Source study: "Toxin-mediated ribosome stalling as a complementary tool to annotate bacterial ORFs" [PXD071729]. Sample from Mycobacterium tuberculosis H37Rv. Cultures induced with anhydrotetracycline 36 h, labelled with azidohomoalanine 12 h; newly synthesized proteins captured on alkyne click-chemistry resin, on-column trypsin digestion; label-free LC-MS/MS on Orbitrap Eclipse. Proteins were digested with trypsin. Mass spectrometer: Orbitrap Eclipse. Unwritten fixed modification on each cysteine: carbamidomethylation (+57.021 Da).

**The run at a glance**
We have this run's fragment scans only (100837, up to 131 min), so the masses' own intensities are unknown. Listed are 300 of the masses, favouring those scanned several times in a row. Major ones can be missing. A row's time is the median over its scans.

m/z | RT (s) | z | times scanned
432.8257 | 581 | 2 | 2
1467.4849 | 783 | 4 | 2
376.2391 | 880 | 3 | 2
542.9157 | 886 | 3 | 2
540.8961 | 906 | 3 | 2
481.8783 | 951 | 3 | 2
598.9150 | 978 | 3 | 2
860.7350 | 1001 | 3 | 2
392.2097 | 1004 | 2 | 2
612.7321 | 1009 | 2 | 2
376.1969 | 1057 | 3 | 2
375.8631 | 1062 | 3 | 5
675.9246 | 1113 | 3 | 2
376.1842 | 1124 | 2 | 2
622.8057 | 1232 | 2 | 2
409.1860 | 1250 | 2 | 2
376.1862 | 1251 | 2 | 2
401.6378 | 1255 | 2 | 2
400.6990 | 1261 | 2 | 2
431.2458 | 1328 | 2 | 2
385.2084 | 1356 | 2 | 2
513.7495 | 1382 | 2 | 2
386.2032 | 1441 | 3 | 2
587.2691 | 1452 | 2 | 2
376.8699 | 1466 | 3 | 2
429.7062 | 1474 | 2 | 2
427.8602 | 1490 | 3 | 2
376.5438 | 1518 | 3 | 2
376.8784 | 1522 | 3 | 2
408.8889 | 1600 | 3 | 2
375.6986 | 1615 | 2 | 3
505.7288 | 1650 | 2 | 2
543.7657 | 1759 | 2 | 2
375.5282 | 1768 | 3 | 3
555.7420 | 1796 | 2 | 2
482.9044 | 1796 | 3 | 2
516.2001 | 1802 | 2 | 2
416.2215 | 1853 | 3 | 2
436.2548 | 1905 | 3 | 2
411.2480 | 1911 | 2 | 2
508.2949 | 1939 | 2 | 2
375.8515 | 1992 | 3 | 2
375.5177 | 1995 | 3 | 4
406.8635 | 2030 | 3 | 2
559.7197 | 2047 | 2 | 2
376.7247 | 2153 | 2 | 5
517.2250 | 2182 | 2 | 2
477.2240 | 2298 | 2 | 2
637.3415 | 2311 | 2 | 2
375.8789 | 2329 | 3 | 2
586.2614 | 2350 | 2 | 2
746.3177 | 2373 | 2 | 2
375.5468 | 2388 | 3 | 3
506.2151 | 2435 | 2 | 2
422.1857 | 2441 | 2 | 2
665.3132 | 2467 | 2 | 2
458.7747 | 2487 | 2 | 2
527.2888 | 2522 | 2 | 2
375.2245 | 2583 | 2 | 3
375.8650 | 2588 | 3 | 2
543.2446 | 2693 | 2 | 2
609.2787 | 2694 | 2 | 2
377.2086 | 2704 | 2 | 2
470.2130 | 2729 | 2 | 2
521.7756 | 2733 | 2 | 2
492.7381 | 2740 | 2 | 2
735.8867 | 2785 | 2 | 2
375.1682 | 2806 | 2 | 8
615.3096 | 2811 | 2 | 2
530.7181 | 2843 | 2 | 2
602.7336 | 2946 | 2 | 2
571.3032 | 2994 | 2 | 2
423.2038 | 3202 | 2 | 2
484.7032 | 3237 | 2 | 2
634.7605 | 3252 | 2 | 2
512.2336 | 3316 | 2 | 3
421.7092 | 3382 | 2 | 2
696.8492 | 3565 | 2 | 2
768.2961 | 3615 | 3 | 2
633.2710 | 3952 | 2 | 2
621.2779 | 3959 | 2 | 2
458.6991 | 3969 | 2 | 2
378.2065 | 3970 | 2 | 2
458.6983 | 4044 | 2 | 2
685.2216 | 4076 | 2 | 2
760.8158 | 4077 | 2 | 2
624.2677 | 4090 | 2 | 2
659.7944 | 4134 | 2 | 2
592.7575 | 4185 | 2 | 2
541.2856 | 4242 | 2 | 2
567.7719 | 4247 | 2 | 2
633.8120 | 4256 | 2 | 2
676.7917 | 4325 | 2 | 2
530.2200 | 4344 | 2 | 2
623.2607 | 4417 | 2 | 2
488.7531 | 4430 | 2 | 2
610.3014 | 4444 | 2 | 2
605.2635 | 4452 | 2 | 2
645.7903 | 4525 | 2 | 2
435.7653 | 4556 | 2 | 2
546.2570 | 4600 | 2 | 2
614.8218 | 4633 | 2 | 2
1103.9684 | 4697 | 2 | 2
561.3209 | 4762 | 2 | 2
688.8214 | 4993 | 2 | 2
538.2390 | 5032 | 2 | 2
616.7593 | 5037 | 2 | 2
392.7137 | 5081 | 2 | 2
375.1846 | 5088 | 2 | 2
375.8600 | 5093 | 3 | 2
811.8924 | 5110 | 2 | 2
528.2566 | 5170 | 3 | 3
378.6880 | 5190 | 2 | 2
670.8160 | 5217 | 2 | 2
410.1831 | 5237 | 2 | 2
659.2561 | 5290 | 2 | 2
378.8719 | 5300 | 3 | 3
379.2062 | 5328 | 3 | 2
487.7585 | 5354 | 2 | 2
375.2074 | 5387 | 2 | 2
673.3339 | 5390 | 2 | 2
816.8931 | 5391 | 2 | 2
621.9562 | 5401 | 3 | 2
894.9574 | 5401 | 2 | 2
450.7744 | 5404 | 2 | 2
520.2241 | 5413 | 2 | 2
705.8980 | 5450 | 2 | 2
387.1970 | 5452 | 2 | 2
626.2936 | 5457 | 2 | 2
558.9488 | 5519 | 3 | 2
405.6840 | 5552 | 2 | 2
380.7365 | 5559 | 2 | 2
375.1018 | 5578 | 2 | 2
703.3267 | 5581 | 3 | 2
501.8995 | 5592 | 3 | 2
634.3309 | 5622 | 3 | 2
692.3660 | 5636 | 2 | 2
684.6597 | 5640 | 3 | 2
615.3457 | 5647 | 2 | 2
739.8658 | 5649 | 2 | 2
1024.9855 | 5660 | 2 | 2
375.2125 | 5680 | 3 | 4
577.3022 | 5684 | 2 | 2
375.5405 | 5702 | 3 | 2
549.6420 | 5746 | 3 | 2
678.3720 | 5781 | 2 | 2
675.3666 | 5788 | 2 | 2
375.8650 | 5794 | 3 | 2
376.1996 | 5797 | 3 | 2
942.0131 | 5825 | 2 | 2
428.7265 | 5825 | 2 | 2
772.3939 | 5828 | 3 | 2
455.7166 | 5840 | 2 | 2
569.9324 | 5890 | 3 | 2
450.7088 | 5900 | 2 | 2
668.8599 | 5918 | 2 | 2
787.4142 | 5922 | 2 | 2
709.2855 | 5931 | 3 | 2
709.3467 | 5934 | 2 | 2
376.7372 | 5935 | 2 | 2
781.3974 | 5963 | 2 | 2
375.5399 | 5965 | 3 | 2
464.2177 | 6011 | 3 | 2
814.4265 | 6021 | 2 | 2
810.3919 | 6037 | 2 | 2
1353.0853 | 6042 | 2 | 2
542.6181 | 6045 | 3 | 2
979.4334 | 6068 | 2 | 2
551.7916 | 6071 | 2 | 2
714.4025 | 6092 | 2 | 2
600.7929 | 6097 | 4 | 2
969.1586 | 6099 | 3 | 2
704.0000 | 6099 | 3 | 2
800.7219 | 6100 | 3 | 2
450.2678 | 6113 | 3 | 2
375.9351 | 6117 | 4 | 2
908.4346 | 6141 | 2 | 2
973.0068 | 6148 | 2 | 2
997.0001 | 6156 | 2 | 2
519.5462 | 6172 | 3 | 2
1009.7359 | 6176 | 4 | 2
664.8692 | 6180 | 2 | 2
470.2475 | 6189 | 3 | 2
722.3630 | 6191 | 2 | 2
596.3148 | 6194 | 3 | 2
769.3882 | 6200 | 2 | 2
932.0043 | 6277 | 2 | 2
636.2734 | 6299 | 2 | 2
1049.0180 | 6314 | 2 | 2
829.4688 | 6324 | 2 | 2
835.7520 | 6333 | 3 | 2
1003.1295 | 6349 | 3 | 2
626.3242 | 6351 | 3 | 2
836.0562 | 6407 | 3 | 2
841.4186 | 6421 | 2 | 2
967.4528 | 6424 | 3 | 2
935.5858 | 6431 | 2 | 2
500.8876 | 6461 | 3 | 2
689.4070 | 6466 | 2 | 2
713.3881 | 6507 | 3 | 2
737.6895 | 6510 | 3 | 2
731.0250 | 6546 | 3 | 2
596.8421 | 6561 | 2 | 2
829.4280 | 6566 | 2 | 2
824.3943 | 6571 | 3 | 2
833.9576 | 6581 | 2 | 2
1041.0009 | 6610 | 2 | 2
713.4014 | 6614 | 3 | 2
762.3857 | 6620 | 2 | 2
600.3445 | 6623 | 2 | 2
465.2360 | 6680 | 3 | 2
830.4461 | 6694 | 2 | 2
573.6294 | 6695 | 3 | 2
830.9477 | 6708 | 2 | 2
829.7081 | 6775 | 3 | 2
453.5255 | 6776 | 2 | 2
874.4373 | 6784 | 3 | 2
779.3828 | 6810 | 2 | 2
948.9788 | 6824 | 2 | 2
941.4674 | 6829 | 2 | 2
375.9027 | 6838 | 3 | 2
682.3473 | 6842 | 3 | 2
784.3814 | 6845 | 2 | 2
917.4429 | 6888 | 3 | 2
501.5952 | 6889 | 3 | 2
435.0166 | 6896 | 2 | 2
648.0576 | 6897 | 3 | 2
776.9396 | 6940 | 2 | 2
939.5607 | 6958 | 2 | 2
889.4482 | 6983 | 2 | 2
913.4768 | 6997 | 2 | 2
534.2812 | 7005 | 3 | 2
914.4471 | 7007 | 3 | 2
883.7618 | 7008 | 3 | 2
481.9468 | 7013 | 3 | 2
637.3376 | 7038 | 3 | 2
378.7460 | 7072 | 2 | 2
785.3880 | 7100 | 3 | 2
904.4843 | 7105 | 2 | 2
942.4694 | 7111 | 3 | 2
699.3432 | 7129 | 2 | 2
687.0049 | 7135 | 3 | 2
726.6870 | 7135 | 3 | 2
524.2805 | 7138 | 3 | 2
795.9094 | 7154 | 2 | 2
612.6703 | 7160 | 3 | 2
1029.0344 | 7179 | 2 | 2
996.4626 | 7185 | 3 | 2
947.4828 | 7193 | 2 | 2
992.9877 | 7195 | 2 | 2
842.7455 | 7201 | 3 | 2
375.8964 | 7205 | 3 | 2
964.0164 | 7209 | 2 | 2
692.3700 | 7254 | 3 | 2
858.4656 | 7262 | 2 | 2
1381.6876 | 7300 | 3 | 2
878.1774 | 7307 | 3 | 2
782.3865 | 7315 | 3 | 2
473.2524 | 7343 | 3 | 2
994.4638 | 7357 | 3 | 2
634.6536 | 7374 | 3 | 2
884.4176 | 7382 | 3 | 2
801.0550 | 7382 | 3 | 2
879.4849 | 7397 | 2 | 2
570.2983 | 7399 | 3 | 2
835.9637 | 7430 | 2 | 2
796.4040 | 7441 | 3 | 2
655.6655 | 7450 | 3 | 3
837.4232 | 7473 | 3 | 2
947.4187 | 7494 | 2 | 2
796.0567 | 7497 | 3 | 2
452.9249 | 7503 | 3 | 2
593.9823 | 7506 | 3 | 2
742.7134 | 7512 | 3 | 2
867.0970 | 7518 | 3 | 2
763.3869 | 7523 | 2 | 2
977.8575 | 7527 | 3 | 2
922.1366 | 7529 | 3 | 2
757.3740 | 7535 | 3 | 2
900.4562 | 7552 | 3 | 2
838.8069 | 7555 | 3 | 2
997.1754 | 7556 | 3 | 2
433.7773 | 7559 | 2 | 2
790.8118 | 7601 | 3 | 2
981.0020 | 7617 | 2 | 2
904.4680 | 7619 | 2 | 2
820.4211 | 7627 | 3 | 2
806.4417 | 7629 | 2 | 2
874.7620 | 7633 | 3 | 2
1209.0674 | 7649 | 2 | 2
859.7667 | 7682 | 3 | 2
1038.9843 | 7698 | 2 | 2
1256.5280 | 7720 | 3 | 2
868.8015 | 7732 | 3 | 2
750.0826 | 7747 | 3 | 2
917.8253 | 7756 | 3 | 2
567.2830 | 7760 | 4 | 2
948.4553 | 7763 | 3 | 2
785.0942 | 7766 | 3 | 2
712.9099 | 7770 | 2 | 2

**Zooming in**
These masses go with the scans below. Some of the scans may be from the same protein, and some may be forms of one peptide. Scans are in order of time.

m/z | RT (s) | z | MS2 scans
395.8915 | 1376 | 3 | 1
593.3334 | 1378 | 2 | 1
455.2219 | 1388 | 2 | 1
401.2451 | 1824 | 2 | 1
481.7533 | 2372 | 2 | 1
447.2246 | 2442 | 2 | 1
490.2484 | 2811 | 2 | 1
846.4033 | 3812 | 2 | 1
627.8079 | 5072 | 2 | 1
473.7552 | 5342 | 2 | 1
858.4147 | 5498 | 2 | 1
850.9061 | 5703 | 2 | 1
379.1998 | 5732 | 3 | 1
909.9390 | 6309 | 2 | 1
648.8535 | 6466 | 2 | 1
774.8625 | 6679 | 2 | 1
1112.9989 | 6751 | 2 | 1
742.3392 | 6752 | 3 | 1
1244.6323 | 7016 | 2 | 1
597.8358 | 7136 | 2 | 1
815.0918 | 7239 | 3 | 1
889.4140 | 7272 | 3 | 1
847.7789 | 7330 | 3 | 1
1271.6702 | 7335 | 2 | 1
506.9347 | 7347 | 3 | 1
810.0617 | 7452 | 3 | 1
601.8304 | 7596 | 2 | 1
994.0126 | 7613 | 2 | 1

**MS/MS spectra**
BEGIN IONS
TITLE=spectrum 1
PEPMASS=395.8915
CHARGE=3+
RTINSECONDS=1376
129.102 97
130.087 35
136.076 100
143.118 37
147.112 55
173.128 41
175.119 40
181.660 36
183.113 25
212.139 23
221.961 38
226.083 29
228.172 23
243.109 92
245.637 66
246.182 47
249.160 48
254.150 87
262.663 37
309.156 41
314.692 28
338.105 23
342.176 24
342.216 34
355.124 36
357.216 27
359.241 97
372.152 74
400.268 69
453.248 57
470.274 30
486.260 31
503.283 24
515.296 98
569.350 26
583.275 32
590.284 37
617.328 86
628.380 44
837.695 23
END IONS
Potential peptides:
1. KVNQVNQEVK [99%]
Fragment annotation: 129.10 (y1-H2O), 130.09 (y1-NH3), 147.11 (y1), 228.17 (b2), 246.18 (y2), 342.18 (internal-VNQ), 342.22 (b3), 357.22 (y3-H2O), 372.15 (internal-NQE), 453.25 (b4-NH3), 470.27 (b4), 486.26 (y4-NH3), 503.28 (y4), 569.35 (b5), 617.33 (y5)

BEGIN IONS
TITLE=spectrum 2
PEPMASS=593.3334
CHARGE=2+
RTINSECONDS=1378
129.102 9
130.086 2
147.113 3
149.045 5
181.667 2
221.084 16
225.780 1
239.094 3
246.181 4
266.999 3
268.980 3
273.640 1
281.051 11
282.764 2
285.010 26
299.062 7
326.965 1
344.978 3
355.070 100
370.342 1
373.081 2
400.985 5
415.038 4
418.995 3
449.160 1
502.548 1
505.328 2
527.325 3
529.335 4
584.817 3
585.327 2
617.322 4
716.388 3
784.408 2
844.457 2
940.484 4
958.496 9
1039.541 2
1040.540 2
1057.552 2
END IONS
The same neutral mass as scan 1, in a different charge state and at about the same time. The peaks in common include that scan's y1, y2 and y5.
Potential peptides:
1. KVNQVNQEVK [99%]
Fragment annotation: 129.10 (y1-H2O), 130.09 (y1-NH3), 147.11 (y1), 246.18 (y2), 584.82 (parent-NH3^2), 617.32 (y5), 716.39 (y6), 844.46 (y7), 940.48 (b8), 958.50 (y8), 1039.54 (b9), 1040.54 (y9-NH3), 1057.55 (y9)

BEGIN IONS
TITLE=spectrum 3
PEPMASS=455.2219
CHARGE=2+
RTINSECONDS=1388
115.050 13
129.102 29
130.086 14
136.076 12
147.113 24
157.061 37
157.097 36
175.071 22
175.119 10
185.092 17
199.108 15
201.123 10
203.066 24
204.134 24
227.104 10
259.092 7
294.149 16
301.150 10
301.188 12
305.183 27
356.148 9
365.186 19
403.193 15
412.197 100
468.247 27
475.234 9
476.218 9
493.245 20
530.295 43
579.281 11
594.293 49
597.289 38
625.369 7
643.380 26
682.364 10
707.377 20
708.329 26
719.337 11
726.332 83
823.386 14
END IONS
Potential peptides:
1. SDLTQAM[+15.9949]K [99%]
Fragment annotation: 129.10 (y1-H2O), 130.09 (y1-NH3), 147.11 (y1), 175.07 (a2), 203.07 (b2), 294.15 (y2), 301.15 (internal-TQA), 301.19 (y3-CH4SO), 365.19 (y3), 403.19 (y7-NH3^2), 475.23 (y4-H2O), 476.22 (y4-NH3), 493.25 (y4), 530.30 (y5-CH4SO), 594.29 (y5), 643.38 (y6-CH4SO), 707.38 (y6)
Probably co-isolated: SPEEYTGK [z=2] - 185.09 (b2), 204.13 (y2), 305.18 (y3), 468.25 (y4), 597.29 (y5), 726.33 (y6), 823.39 (y7)

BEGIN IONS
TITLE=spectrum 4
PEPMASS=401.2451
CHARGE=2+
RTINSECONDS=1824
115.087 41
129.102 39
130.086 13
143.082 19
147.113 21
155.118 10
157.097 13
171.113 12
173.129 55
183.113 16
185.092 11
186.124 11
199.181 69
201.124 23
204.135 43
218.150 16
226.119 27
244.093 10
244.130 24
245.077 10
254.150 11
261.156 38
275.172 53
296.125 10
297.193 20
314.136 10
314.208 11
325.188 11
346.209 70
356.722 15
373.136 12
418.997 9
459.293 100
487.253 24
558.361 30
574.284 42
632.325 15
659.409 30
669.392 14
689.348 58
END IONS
Potential peptides:
1. AATVIAAGK [99%]
Fragment annotation: 115.09 (a2), 129.10 (y1-H2O), 130.09 (y1-NH3), 143.08 (b2), 147.11 (y1), 173.13 (internal-TV-CO), 183.11 (internal-TV-H2O), 186.12 (y2-H2O), 201.12 (internal-TV), 204.14 (y2), 226.12 (b3-H2O), 244.13 (b3), 275.17 (y3), 314.21 (internal-TVI), 325.19 (b4-H2O), 346.21 (y4), 356.72 (y8-H2O^2), 459.29 (y5), 558.36 (y6), 659.41 (y7)

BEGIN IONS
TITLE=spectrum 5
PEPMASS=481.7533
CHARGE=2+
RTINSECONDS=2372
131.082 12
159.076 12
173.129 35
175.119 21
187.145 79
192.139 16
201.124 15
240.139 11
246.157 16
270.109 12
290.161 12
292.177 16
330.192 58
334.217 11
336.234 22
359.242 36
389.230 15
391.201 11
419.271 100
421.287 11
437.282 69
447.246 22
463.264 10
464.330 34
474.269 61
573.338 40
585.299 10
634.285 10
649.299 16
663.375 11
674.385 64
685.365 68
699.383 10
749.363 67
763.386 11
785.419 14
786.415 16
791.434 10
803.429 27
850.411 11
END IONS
Potential peptides:
1. ASETVDIAR at M+1 [90%]
Fragment annotation: 131.08 (a2), 159.08 (b2), 175.12 (y1), 246.16 (y2), 270.11 (b3-H2O), 359.24 (y3), 474.27 (y4), 573.34 (y5), 674.39 (y6), 785.42 (y7-H2O), 803.43 (y7)

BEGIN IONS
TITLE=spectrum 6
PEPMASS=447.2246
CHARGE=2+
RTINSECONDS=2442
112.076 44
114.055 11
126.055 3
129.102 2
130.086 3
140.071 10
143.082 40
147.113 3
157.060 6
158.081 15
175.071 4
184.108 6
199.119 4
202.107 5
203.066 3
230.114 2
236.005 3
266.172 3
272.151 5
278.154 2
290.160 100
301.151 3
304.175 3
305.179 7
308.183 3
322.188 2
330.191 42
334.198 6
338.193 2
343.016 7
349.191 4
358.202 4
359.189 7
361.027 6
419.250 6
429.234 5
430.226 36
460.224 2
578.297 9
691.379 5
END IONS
Compared with scan 3, this peptide measures about 15.99 Da lighter. Shared peaks include that scan's b2 and y1. Shifted by that mass: that scan's y2 to 278.15, y3 to 349.19, y5 to 578.30, y6 to 691.38.
Potential peptides:
1. SDLTQAMK [90%]
Fragment annotation: 129.10 (y1-H2O), 130.09 (y1-NH3), 147.11 (y1), 175.07 (a2), 203.07 (b2), 278.15 (y2), 349.19 (y3), 460.22 (y4-NH3), 578.30 (y5), 691.38 (y6)

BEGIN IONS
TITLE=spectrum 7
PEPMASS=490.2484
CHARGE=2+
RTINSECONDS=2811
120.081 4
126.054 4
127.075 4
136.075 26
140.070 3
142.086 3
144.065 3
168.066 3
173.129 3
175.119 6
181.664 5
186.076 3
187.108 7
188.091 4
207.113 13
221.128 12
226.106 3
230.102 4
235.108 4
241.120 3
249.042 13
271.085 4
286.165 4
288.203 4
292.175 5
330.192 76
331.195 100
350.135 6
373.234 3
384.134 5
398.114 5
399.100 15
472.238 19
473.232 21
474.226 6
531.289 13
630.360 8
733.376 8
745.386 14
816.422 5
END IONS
Potential peptides:
1. YADVGGELR [99%]
Fragment annotation: 136.08 (imm. Y), 175.12 (y1), 207.11 (a2), 235.11 (b2), 288.20 (y2), 350.14 (b3), 531.29 (y5), 630.36 (y6), 745.39 (y7), 816.42 (y8)

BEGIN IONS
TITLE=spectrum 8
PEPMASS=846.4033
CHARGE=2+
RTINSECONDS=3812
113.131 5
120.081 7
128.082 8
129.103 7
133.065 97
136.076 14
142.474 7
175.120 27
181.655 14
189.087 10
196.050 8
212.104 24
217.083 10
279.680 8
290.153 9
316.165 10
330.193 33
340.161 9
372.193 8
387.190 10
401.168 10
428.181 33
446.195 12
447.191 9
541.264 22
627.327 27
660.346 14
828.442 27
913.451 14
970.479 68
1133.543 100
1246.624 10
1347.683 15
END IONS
Potential peptides:
1. SEQTIYGANTPGGSGPR [99%]
Fragment annotation: 136.08 (imm. Y), 175.12 (y1), 189.09 (a2), 212.10 (internal-PGG), 217.08 (b2), 428.18 (b4-H2O), 446.20 (b4), 541.26 (b5-H2O), 627.33 (y7), 913.45 (y10), 970.48 (y11), 1133.54 (y12), 1246.62 (y13), 1347.68 (y14)

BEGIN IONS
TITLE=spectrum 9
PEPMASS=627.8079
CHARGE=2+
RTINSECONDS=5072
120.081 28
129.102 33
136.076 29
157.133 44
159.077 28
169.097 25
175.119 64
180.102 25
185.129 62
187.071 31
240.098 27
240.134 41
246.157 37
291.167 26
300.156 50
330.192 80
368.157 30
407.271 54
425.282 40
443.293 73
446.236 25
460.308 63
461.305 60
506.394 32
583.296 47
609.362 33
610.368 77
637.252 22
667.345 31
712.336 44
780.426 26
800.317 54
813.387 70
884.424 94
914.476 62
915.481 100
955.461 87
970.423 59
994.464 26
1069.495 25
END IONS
Potential peptides:
1. GELAATEHAEAR [99%]
Fragment annotation: 159.08 (a2), 175.12 (y1), 187.07 (b2), 246.16 (y2), 300.16 (b3), 368.16 (internal-TEH), 446.24 (y4), 583.30 (y5), 712.34 (y6), 813.39 (y7), 884.42 (y8), 955.46 (y9)

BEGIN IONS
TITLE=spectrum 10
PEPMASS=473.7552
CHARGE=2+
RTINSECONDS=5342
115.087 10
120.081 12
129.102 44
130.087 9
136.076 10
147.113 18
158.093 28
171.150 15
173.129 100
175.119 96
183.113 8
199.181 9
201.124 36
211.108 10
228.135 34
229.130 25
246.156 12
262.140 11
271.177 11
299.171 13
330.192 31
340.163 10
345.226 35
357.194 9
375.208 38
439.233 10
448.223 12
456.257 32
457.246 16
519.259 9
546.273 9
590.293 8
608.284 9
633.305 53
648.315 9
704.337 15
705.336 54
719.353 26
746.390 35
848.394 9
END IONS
Potential peptides:
1. SLISGNPMK [99%]
Fragment annotation: 129.10 (y1-H2O), 130.09 (y1-NH3), 147.11 (y1), 173.13 (a2), 183.11 (b2-H2O), 201.12 (b2), 375.21 (y3), 546.27 (y5), 633.31 (y6), 746.39 (y7)
Probably co-isolated: GALNAAWDK [z=2] - 262.14 (y2), 448.22 (y3), 519.26 (y4), 590.29 (y5), 704.34 (y6)

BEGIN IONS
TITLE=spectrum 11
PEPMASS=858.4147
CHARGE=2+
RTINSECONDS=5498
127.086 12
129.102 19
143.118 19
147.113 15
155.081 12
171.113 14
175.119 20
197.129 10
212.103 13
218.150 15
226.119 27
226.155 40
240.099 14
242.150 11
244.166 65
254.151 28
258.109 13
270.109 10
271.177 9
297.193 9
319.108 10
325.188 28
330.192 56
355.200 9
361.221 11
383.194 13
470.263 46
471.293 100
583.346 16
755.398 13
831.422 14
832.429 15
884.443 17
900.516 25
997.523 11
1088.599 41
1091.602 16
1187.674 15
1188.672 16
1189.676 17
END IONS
Potential peptides:
1. NGM[+15.9949]EGTLIEGDLPEPK [99%]
Fragment annotation: 129.10 (y1-H2O), 147.11 (y1), 226.16 (y2-H2O), 244.17 (y2), 319.11 (b3), 355.20 (y3-H2O), 383.19 (internal-GDLP), 470.26 (y4), 583.35 (y5), 755.40 (y7), 884.44 (y8), 997.52 (y9)

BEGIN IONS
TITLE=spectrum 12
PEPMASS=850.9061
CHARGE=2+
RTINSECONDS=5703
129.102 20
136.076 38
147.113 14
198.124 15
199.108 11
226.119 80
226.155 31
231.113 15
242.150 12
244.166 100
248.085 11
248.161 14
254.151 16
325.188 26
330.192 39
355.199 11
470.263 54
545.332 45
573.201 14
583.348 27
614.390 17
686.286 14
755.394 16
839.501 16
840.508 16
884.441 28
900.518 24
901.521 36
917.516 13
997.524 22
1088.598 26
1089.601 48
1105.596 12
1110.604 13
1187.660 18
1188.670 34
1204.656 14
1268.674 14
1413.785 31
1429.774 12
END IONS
Against scan 11, the neutral mass is about 15.02 Da lighter. Recurring here: that scan's y1, y2, y4, y5, y7, y8 and y9.
Potential peptides:
1. N[+0.9840]GMEGTLIEGDLPEPK [95%]
Fragment annotation: 129.10 (y1-H2O), 147.11 (y1), 226.16 (y2-H2O), 244.17 (y2), 355.20 (y3-H2O), 470.26 (y4), 573.20 (b6-H2O), 583.35 (y5), 686.29 (b7-H2O), 755.39 (y7), 884.44 (y8), 997.52 (y9), 1110.60 (y10), 1268.67 (y12)

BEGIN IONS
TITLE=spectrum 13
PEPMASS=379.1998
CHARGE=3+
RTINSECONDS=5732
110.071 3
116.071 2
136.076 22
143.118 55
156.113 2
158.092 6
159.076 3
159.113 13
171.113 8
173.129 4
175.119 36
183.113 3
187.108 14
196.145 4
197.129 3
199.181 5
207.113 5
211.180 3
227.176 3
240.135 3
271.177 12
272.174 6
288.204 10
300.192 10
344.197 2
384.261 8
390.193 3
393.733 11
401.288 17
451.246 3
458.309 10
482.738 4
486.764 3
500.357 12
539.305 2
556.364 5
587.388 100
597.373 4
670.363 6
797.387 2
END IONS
Potential peptides:
1. YADVGGELRR [99%]
Fragment annotation: 136.08 (imm. Y), 158.09 (y1-NH3), 175.12 (y1), 207.11 (a2), 344.20 (y6^2), 393.73 (y7^2), 451.25 (y8^2), 486.76 (y9^2), 670.36 (y6-NH3)

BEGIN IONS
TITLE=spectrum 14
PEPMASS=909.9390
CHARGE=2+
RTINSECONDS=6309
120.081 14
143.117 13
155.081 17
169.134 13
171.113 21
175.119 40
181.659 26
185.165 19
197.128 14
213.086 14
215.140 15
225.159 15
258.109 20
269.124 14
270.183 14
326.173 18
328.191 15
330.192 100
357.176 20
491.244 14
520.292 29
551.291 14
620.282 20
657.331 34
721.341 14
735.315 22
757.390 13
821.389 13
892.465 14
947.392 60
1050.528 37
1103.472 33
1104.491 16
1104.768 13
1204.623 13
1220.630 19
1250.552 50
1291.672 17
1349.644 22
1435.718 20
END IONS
Potential peptides:
1. VLDAAVFGVPDDEMGQR [99%]
Fragment annotation: 120.08 (imm. F), 175.12 (y1), 185.17 (a2), 258.11 (internal-DAA), 328.19 (b3), 357.18 (internal-DAAV), 491.24 (y4), 620.28 (y5), 735.32 (y6), 947.39 (y8), 1103.47 (y10), 1250.55 (y11)
Probably co-isolated: VAVLSGAGISAESGVPTFR [z=2] - 171.11 (b2), 270.18 (b3), 520.29 (y4), 1050.53 (y10), 1220.63 (y12), 1291.67 (y13), 1435.72 (y15)

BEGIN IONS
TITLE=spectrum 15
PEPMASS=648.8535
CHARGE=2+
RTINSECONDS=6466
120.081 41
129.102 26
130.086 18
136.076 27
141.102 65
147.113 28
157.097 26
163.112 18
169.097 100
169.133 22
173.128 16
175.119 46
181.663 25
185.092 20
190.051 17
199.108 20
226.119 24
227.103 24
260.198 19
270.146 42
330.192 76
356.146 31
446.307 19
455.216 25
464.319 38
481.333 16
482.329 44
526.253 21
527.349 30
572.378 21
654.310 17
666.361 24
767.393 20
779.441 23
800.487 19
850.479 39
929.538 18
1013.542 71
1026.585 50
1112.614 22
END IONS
Potential peptides:
1. SPVYALINTYR [99%]
Fragment annotation: 136.08 (imm. Y), 157.10 (a2), 175.12 (y1), 185.09 (b2), 666.36 (y5), 779.44 (y6), 850.48 (y7), 1013.54 (y8), 1112.61 (y9)

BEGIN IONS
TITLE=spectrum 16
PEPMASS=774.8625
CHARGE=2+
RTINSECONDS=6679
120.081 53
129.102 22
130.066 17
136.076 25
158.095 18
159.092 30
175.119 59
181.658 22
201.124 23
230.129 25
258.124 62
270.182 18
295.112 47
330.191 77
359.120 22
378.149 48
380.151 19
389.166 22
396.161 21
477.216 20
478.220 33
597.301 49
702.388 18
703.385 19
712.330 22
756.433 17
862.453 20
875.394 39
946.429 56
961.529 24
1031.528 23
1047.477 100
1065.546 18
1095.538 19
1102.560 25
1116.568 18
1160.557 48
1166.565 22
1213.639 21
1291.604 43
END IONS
Potential peptides:
1. WAMLTAYDYSTAR [99%]
Fragment annotation: 136.08 (imm. Y), 158.10 (y1-NH3), 159.09 (imm. W), 175.12 (y1), 230.13 (a2), 258.12 (b2), 389.17 (b3), 597.30 (y5), 712.33 (y6), 875.39 (y7), 946.43 (y8), 1047.48 (y9), 1160.56 (y10), 1291.60 (y11)

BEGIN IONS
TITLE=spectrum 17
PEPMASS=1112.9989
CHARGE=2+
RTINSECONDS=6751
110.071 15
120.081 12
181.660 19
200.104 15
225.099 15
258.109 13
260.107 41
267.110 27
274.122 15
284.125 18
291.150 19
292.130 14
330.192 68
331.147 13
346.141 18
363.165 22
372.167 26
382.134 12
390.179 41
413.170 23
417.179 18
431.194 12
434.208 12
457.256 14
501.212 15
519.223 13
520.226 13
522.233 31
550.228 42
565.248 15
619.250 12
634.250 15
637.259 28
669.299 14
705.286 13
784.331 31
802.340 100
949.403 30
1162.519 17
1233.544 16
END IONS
Potential peptides:
1. AAMQYAQEVAGGVFPADEHSF [99%]
Fragment annotation: 110.07 (imm. H), 120.08 (imm. F), 200.10 (internal-AQ), 225.10 (internal-HS), 258.11 (internal-QE), 260.11 (internal-MQ), 267.11 (internal-EH), 274.12 (b3), 284.13 (internal-PAD), 292.13 (internal-QY), 331.15 (internal-AMQ), 363.17 (internal-QYA), 372.17 (y3-H2O), 382.13 (internal-DEH), 390.18 (y3), 413.17 (internal-PADE), 431.19 (internal-FPAD), 501.21 (y4-H2O), 519.22 (y4), 550.23 (internal-PADEH), 565.25 (b5), 619.25 (b6-NH3), 634.25 (y5), 637.26 (internal-PADEHS), 705.29 (y6), 784.33 (y7-H2O), 802.34 (y7), 949.40 (y8), 1162.52 (y11), 1233.54 (y12)

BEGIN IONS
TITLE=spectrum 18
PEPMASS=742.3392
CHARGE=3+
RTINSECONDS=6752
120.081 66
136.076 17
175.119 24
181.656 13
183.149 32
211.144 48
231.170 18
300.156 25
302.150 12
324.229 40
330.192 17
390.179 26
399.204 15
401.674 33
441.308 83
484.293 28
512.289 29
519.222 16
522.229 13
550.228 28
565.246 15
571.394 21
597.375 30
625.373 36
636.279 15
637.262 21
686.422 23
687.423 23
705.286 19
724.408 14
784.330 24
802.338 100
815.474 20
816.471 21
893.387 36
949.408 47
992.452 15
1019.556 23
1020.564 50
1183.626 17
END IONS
The same neutral mass as scan 17, in a different charge state and at about the same time. The peaks in common include that scan's b5, y3, y4, y6, y7 and y8.
Potential peptides:
1. AAMQYAQEVAGGVFPADEHSF [90%]
Fragment annotation: 120.08 (imm. F), 136.08 (imm. Y), 300.16 (internal-EVA), 390.18 (y3), 401.67 (y7^2), 519.22 (y4), 550.23 (internal-PADEH), 565.25 (b5), 636.28 (b6), 637.26 (internal-PADEHS), 705.29 (y6), 784.33 (y7-H2O), 802.34 (y7), 893.39 (b8), 949.41 (y8), 992.45 (b9)

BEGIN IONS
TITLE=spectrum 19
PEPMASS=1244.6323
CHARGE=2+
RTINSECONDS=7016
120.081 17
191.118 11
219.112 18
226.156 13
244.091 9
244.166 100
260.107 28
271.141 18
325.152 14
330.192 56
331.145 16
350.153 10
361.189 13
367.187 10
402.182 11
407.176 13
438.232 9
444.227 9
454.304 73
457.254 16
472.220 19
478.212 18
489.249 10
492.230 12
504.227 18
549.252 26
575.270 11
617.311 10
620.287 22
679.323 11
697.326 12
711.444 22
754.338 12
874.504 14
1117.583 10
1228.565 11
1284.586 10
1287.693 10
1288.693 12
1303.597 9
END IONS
Potential peptides:
1. AFMQAAIGPGQEGLDQYGSIPLPK [90%]
Fragment annotation: 120.08 (imm. F), 191.12 (a2), 219.11 (b2), 226.16 (y2-H2O), 244.09 (internal-DQ), 244.17 (y2), 260.11 (internal-MQ), 271.14 (internal-QAA), 331.15 (internal-MQA), 350.15 (b3), 402.18 (internal-MQAA), 407.18 (internal-FMQ), 454.30 (y4), 478.21 (b4), 549.25 (b5), 620.29 (b6), 711.44 (y7), 874.50 (y8), 1117.58 (y10), 1287.69 (y12), 1288.69 (y12 iso1)

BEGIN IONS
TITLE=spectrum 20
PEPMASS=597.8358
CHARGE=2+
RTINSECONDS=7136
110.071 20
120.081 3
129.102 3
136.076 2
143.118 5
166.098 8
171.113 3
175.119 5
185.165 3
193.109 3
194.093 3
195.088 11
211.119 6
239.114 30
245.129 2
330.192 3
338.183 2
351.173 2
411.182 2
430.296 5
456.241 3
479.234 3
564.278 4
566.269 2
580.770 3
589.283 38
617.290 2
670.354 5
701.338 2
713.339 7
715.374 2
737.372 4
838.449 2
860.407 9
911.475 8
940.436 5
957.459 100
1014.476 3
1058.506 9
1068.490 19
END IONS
Potential peptides:
1. VALPLHPEYR [99%]
Fragment annotation: 110.07 (imm. H), 136.08 (imm. Y), 143.12 (a2), 171.11 (b2), 175.12 (y1), 338.18 (y2), 351.17 (y5^2), 456.24 (y7^2), 564.28 (y4), 701.34 (y5), 911.48 (y7)

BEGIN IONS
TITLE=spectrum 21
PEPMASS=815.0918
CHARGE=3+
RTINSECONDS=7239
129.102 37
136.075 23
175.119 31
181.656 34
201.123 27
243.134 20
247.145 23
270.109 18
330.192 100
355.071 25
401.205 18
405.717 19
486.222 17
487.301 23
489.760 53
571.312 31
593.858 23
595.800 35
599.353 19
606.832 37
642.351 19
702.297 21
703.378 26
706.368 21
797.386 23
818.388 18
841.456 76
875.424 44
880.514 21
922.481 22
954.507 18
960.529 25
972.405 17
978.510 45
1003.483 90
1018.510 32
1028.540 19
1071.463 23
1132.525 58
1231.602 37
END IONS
Potential peptides:
1. KAVTAQPALISGDPDPAHNEVVGR at M+1 [85%]
Fragment annotation: 175.12 (y1), 405.72 (y7^2), 489.76 (y9^2), 595.80 (y11^2), 599.35 (b6), 922.48 (y18^2), 978.51 (y9)

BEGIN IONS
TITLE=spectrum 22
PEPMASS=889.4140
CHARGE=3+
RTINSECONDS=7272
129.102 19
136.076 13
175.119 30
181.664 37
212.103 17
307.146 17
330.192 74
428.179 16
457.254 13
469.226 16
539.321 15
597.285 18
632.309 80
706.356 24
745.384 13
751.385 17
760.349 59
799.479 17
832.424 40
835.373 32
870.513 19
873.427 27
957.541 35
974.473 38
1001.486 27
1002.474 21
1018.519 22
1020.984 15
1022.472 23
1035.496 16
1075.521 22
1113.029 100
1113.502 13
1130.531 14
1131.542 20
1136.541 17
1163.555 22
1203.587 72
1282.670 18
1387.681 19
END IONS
Potential peptides:
1. ETQPHIPESVGMTEEQIYQMYR [90%]
Fragment annotation: 136.08 (imm. Y), 175.12 (y1), 469.23 (y3), 597.29 (y4), 706.36 (b6), 760.35 (y5), 873.43 (y6), 1001.49 (y7), 1002.47 (b9-NH3), 1035.50 (b18^2), 1113.50 (y8-NH3), 1130.53 (y8), 1131.54 (y8 iso1)

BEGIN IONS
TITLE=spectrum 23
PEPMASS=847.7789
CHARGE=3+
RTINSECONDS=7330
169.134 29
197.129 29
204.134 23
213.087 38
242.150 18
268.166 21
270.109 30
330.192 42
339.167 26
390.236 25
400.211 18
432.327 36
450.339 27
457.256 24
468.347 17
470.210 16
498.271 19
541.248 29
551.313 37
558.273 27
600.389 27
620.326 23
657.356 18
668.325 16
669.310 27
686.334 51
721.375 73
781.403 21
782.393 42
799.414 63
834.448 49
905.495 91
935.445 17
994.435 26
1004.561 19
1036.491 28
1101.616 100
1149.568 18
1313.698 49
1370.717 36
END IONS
Potential peptides:
1. QLNMAQIITSAGPDPVAITTESVGK [99%]
Fragment annotation: 169.13 (internal-PV-CO), 197.13 (internal-PV), 204.13 (y2), 213.09 (internal-PD), 242.15 (b2), 268.17 (internal-PVA), 270.11 (internal-GPD), 339.17 (b3-NH3), 390.24 (y4), 470.21 (b4-NH3), 541.25 (b5-NH3), 551.31 (y11^2), 558.27 (b5), 620.33 (y6), 657.36 (y13^2), 668.33 (b6-H2O), 669.31 (b6-NH3), 686.33 (b6), 721.38 (y7), 781.40 (b7-H2O), 782.39 (b7-NH3), 799.41 (b7), 905.50 (y9), 1004.56 (y10), 1101.62 (y11), 1313.70 (y13), 1370.72 (y14)

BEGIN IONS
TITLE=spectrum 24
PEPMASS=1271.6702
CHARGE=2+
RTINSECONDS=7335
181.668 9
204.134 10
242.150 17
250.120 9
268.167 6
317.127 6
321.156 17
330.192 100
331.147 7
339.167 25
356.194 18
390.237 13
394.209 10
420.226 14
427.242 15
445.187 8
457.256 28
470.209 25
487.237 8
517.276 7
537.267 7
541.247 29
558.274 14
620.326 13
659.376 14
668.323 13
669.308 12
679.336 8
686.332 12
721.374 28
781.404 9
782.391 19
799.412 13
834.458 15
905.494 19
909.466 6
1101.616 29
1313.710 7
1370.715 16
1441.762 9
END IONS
Potential peptides:
1. QLNMAQIITSAGPDPVAITTESVGK at M+1 [99%]
Fragment annotation: 204.13 (y2), 242.15 (b2), 268.17 (internal-PVA), 317.13 (internal-NMA), 339.17 (b3-NH3), 356.19 (b3), 390.24 (y4), 445.19 (internal-NMAQ), 470.21 (b4-NH3), 487.24 (b4), 541.25 (b5-NH3), 558.27 (b5), 620.33 (y6), 668.32 (b6-H2O), 669.31 (b6-NH3), 686.33 (b6), 721.37 (y7), 781.40 (b7-H2O), 782.39 (b7-NH3), 799.41 (b7), 834.46 (y8), 905.49 (y9), 1101.62 (y11), 1313.71 (y13), 1370.72 (y14), 1441.76 (y15)

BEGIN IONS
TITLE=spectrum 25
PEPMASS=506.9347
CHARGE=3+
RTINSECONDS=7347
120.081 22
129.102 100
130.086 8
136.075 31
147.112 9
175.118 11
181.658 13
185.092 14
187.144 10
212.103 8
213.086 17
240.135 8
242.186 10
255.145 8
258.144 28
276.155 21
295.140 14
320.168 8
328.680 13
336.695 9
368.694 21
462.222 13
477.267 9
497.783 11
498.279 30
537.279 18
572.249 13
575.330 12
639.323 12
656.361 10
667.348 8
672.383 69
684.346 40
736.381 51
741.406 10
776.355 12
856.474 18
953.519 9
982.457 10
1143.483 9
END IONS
Potential peptides:
1. VTHAQFVPAM[+15.9949]FVR [90%]
Fragment annotation: 120.08 (imm. F), 175.12 (y1), 320.17 (y5^2), 336.70 (y6-CH4SO^2), 368.69 (y6^2), 537.28 (b5), 575.33 (y5-CH4SO), 639.32 (y5), 672.38 (y6-CH4SO), 684.35 (b6), 736.38 (y6)

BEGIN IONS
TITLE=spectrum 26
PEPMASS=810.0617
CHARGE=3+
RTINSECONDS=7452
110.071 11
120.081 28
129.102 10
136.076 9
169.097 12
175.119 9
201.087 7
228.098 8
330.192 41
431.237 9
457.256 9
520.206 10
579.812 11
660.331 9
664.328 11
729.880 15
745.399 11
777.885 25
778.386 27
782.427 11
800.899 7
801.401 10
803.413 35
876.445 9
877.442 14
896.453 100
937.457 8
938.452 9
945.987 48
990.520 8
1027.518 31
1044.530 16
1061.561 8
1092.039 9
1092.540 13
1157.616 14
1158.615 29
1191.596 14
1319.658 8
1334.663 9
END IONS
Potential peptides:
1. SGTEYVWFNNVETRPGVGYPR [90%]
Fragment annotation: 120.08 (imm. F), 136.08 (imm. Y), 175.12 (y1), 228.10 (b3-H2O), 520.21 (b5-H2O), 729.88 (y13^2), 745.40 (y7), 803.41 (y14^2), 896.45 (y15^2), 945.99 (y16^2), 1027.52 (y17^2), 1092.04 (y18^2), 1092.54 (y18^2 iso1)
Probably co-isolated: EAVGAFFDTHIAANR [z=2] - 201.09 (b2), 431.24 (y4), 782.43 (y7), 1044.53 (y9), 1191.60 (y10), 1319.66 (y12)

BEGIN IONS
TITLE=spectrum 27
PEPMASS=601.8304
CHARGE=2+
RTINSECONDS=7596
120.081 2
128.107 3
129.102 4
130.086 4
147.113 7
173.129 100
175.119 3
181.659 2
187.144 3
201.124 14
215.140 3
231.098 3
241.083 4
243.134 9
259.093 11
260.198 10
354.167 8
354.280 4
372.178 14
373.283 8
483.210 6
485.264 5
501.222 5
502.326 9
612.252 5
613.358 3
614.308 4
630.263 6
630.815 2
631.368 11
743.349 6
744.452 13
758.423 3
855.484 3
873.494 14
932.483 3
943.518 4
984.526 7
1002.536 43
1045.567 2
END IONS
Potential peptides:
1. SIEELEELLK [99%]
Fragment annotation: 129.10 (y1-H2O), 130.09 (y1-NH3), 147.11 (y1), 173.13 (a2), 201.12 (b2), 215.14 (internal-IE-CO), 231.10 (internal-EE-CO), 241.08 (internal-EE-H2O), 243.13 (internal-IE), 259.09 (internal-EE), 260.20 (y2), 354.17 (internal-IEE-H2O), 372.18 (internal-IEE), 373.28 (y3), 485.26 (internal-IEEL), 501.22 (internal-EELE), 502.33 (y4), 613.36 (y5-H2O), 631.37 (y5), 744.45 (y6), 855.48 (y7-H2O), 873.49 (y7), 984.53 (y8-H2O), 1002.54 (y8)

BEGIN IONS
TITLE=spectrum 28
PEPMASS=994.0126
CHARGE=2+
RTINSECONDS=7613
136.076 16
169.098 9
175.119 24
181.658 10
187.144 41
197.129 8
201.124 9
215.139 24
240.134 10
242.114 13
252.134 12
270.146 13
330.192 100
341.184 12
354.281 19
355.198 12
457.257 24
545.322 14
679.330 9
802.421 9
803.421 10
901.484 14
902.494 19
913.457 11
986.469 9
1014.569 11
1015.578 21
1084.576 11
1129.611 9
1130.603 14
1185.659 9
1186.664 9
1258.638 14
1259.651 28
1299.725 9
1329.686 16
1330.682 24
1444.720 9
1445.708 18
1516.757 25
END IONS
Potential peptides:
1. LTGTVADAEDIVQEAWLR [99%]
Fragment annotation: 175.12 (y1), 187.14 (a2), 197.13 (b2-H2O), 215.14 (b2), 355.20 (b4-H2O), 457.26 (y3-NH3), 545.32 (y4), 802.42 (y6), 901.48 (y7), 1014.57 (y8), 1129.61 (y9), 1258.64 (y10), 1329.69 (y11), 1330.68 (y11 iso1), 1444.72 (y12)

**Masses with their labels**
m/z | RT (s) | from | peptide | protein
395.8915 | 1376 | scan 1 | KVNQVNQEVK | narH
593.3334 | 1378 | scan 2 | KVNQVNQEVK | narH
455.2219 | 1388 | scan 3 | SDLTQAM[+15.9949]K | Conserved protein (I6X831)
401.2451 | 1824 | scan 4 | AATVIAAGK | Conserved protein (I6X831)
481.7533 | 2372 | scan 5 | ASETVDIAR at M+1 | gyrA
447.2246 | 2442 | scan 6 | SDLTQAMK | Conserved protein (I6X831)
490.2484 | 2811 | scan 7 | YADVGGELR | panB
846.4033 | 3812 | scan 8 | SEQTIYGANTPGGSGPR | panB
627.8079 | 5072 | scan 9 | GELAATEHAEAR | Conserved protein (I6X831)
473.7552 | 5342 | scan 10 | SLISGNPMK | narH
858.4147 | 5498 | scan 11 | NGM[+15.9949]EGTLIEGDLPEPK | rbpA
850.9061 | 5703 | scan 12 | N[+0.9840]GMEGTLIEGDLPEPK | rbpA
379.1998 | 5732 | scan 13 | YADVGGELRR | panB
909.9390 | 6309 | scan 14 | VLDAAVFGVPDDEMGQR | fadD4
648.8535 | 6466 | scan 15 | SPVYALINTYR | narH
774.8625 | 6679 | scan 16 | WAMLTAYDYSTAR | panB
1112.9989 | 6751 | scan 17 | AAMQYAQEVAGGVFPADEHSF | panB
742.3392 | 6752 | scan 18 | AAMQYAQEVAGGVFPADEHSF | panB
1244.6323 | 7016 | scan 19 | AFMQAAIGPGQEGLDQYGSIPLPK | pstS2
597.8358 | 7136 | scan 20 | VALPLHPEYR | narH
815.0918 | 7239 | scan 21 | KAVTAQPALISGDPDPAHNEVVGR at M+1 | sigJ
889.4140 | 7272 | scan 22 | ETQPHIPESVGMTEEQIYQMYR | narH
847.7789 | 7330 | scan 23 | QLNMAQIITSAGPDPVAITTESVGK | pstS2
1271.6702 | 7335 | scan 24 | QLNMAQIITSAGPDPVAITTESVGK at M+1 | pstS2
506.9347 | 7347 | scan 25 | VTHAQFVPAM[+15.9949]FVR | fadD4
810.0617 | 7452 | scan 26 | SGTEYVWFNNVETRPGVGYPR | narH
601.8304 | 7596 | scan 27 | SIEELEELLK | rbpA
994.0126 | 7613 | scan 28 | LTGTVADAEDIVQEAWLR | sigJ

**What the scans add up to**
- Scans 1, 2, 10, 15, 20, 22 and 26: 6 peptides of Probable respiratory nitrate reductase (Beta chain) NarH (narH, O06560). These scans cover residues 34-54, 127-135, 161-170, 329-349 and 428-449 of its 558 residues.
- Scans 3, 4, 6 and 9: 3 peptides of Conserved protein (Rv3688c, I6X831). These scans cover residues 10-17, 76-87 and 132-140 of its 154 residues.
- Scans 7, 8, 13, 16, 17 and 18: 5 peptides of 3-methyl-2-oxobutanoate hydroxymethyltransferase (panB, P9WIL7). These scans cover residues 2-18, 36-48 and 251-281 of its 281 residues.
- Scans 11, 12 and 27: 2 peptides of RNA polymerase-binding protein RbpA (rbpA, P9WHJ5). These scans cover residues 58-73 and 90-99 of its 111 residues.
- Scans 14 and 25: 2 peptides of Probable fatty-acid-CoA ligase FadD4 (Fatty-acid-CoA synthetase) (Fatty-acid-CoA synthase) (fadD4, P96396). These scans cover residues 277-289 and 458-474 of its 537 residues.
- Scans 19, 23 and 24: 2 peptides of Phosphate-binding protein PstS 2 (pstS2, P9WGT9). These scans cover residues 254-278 and 333-356 of its 370 residues.
- Scans 21 and 28: 2 peptides of ECF RNA polymerase sigma factor SigJ (sigJ, L0TCG5). These scans cover residues 20-37 and 154-177 of its 312 residues.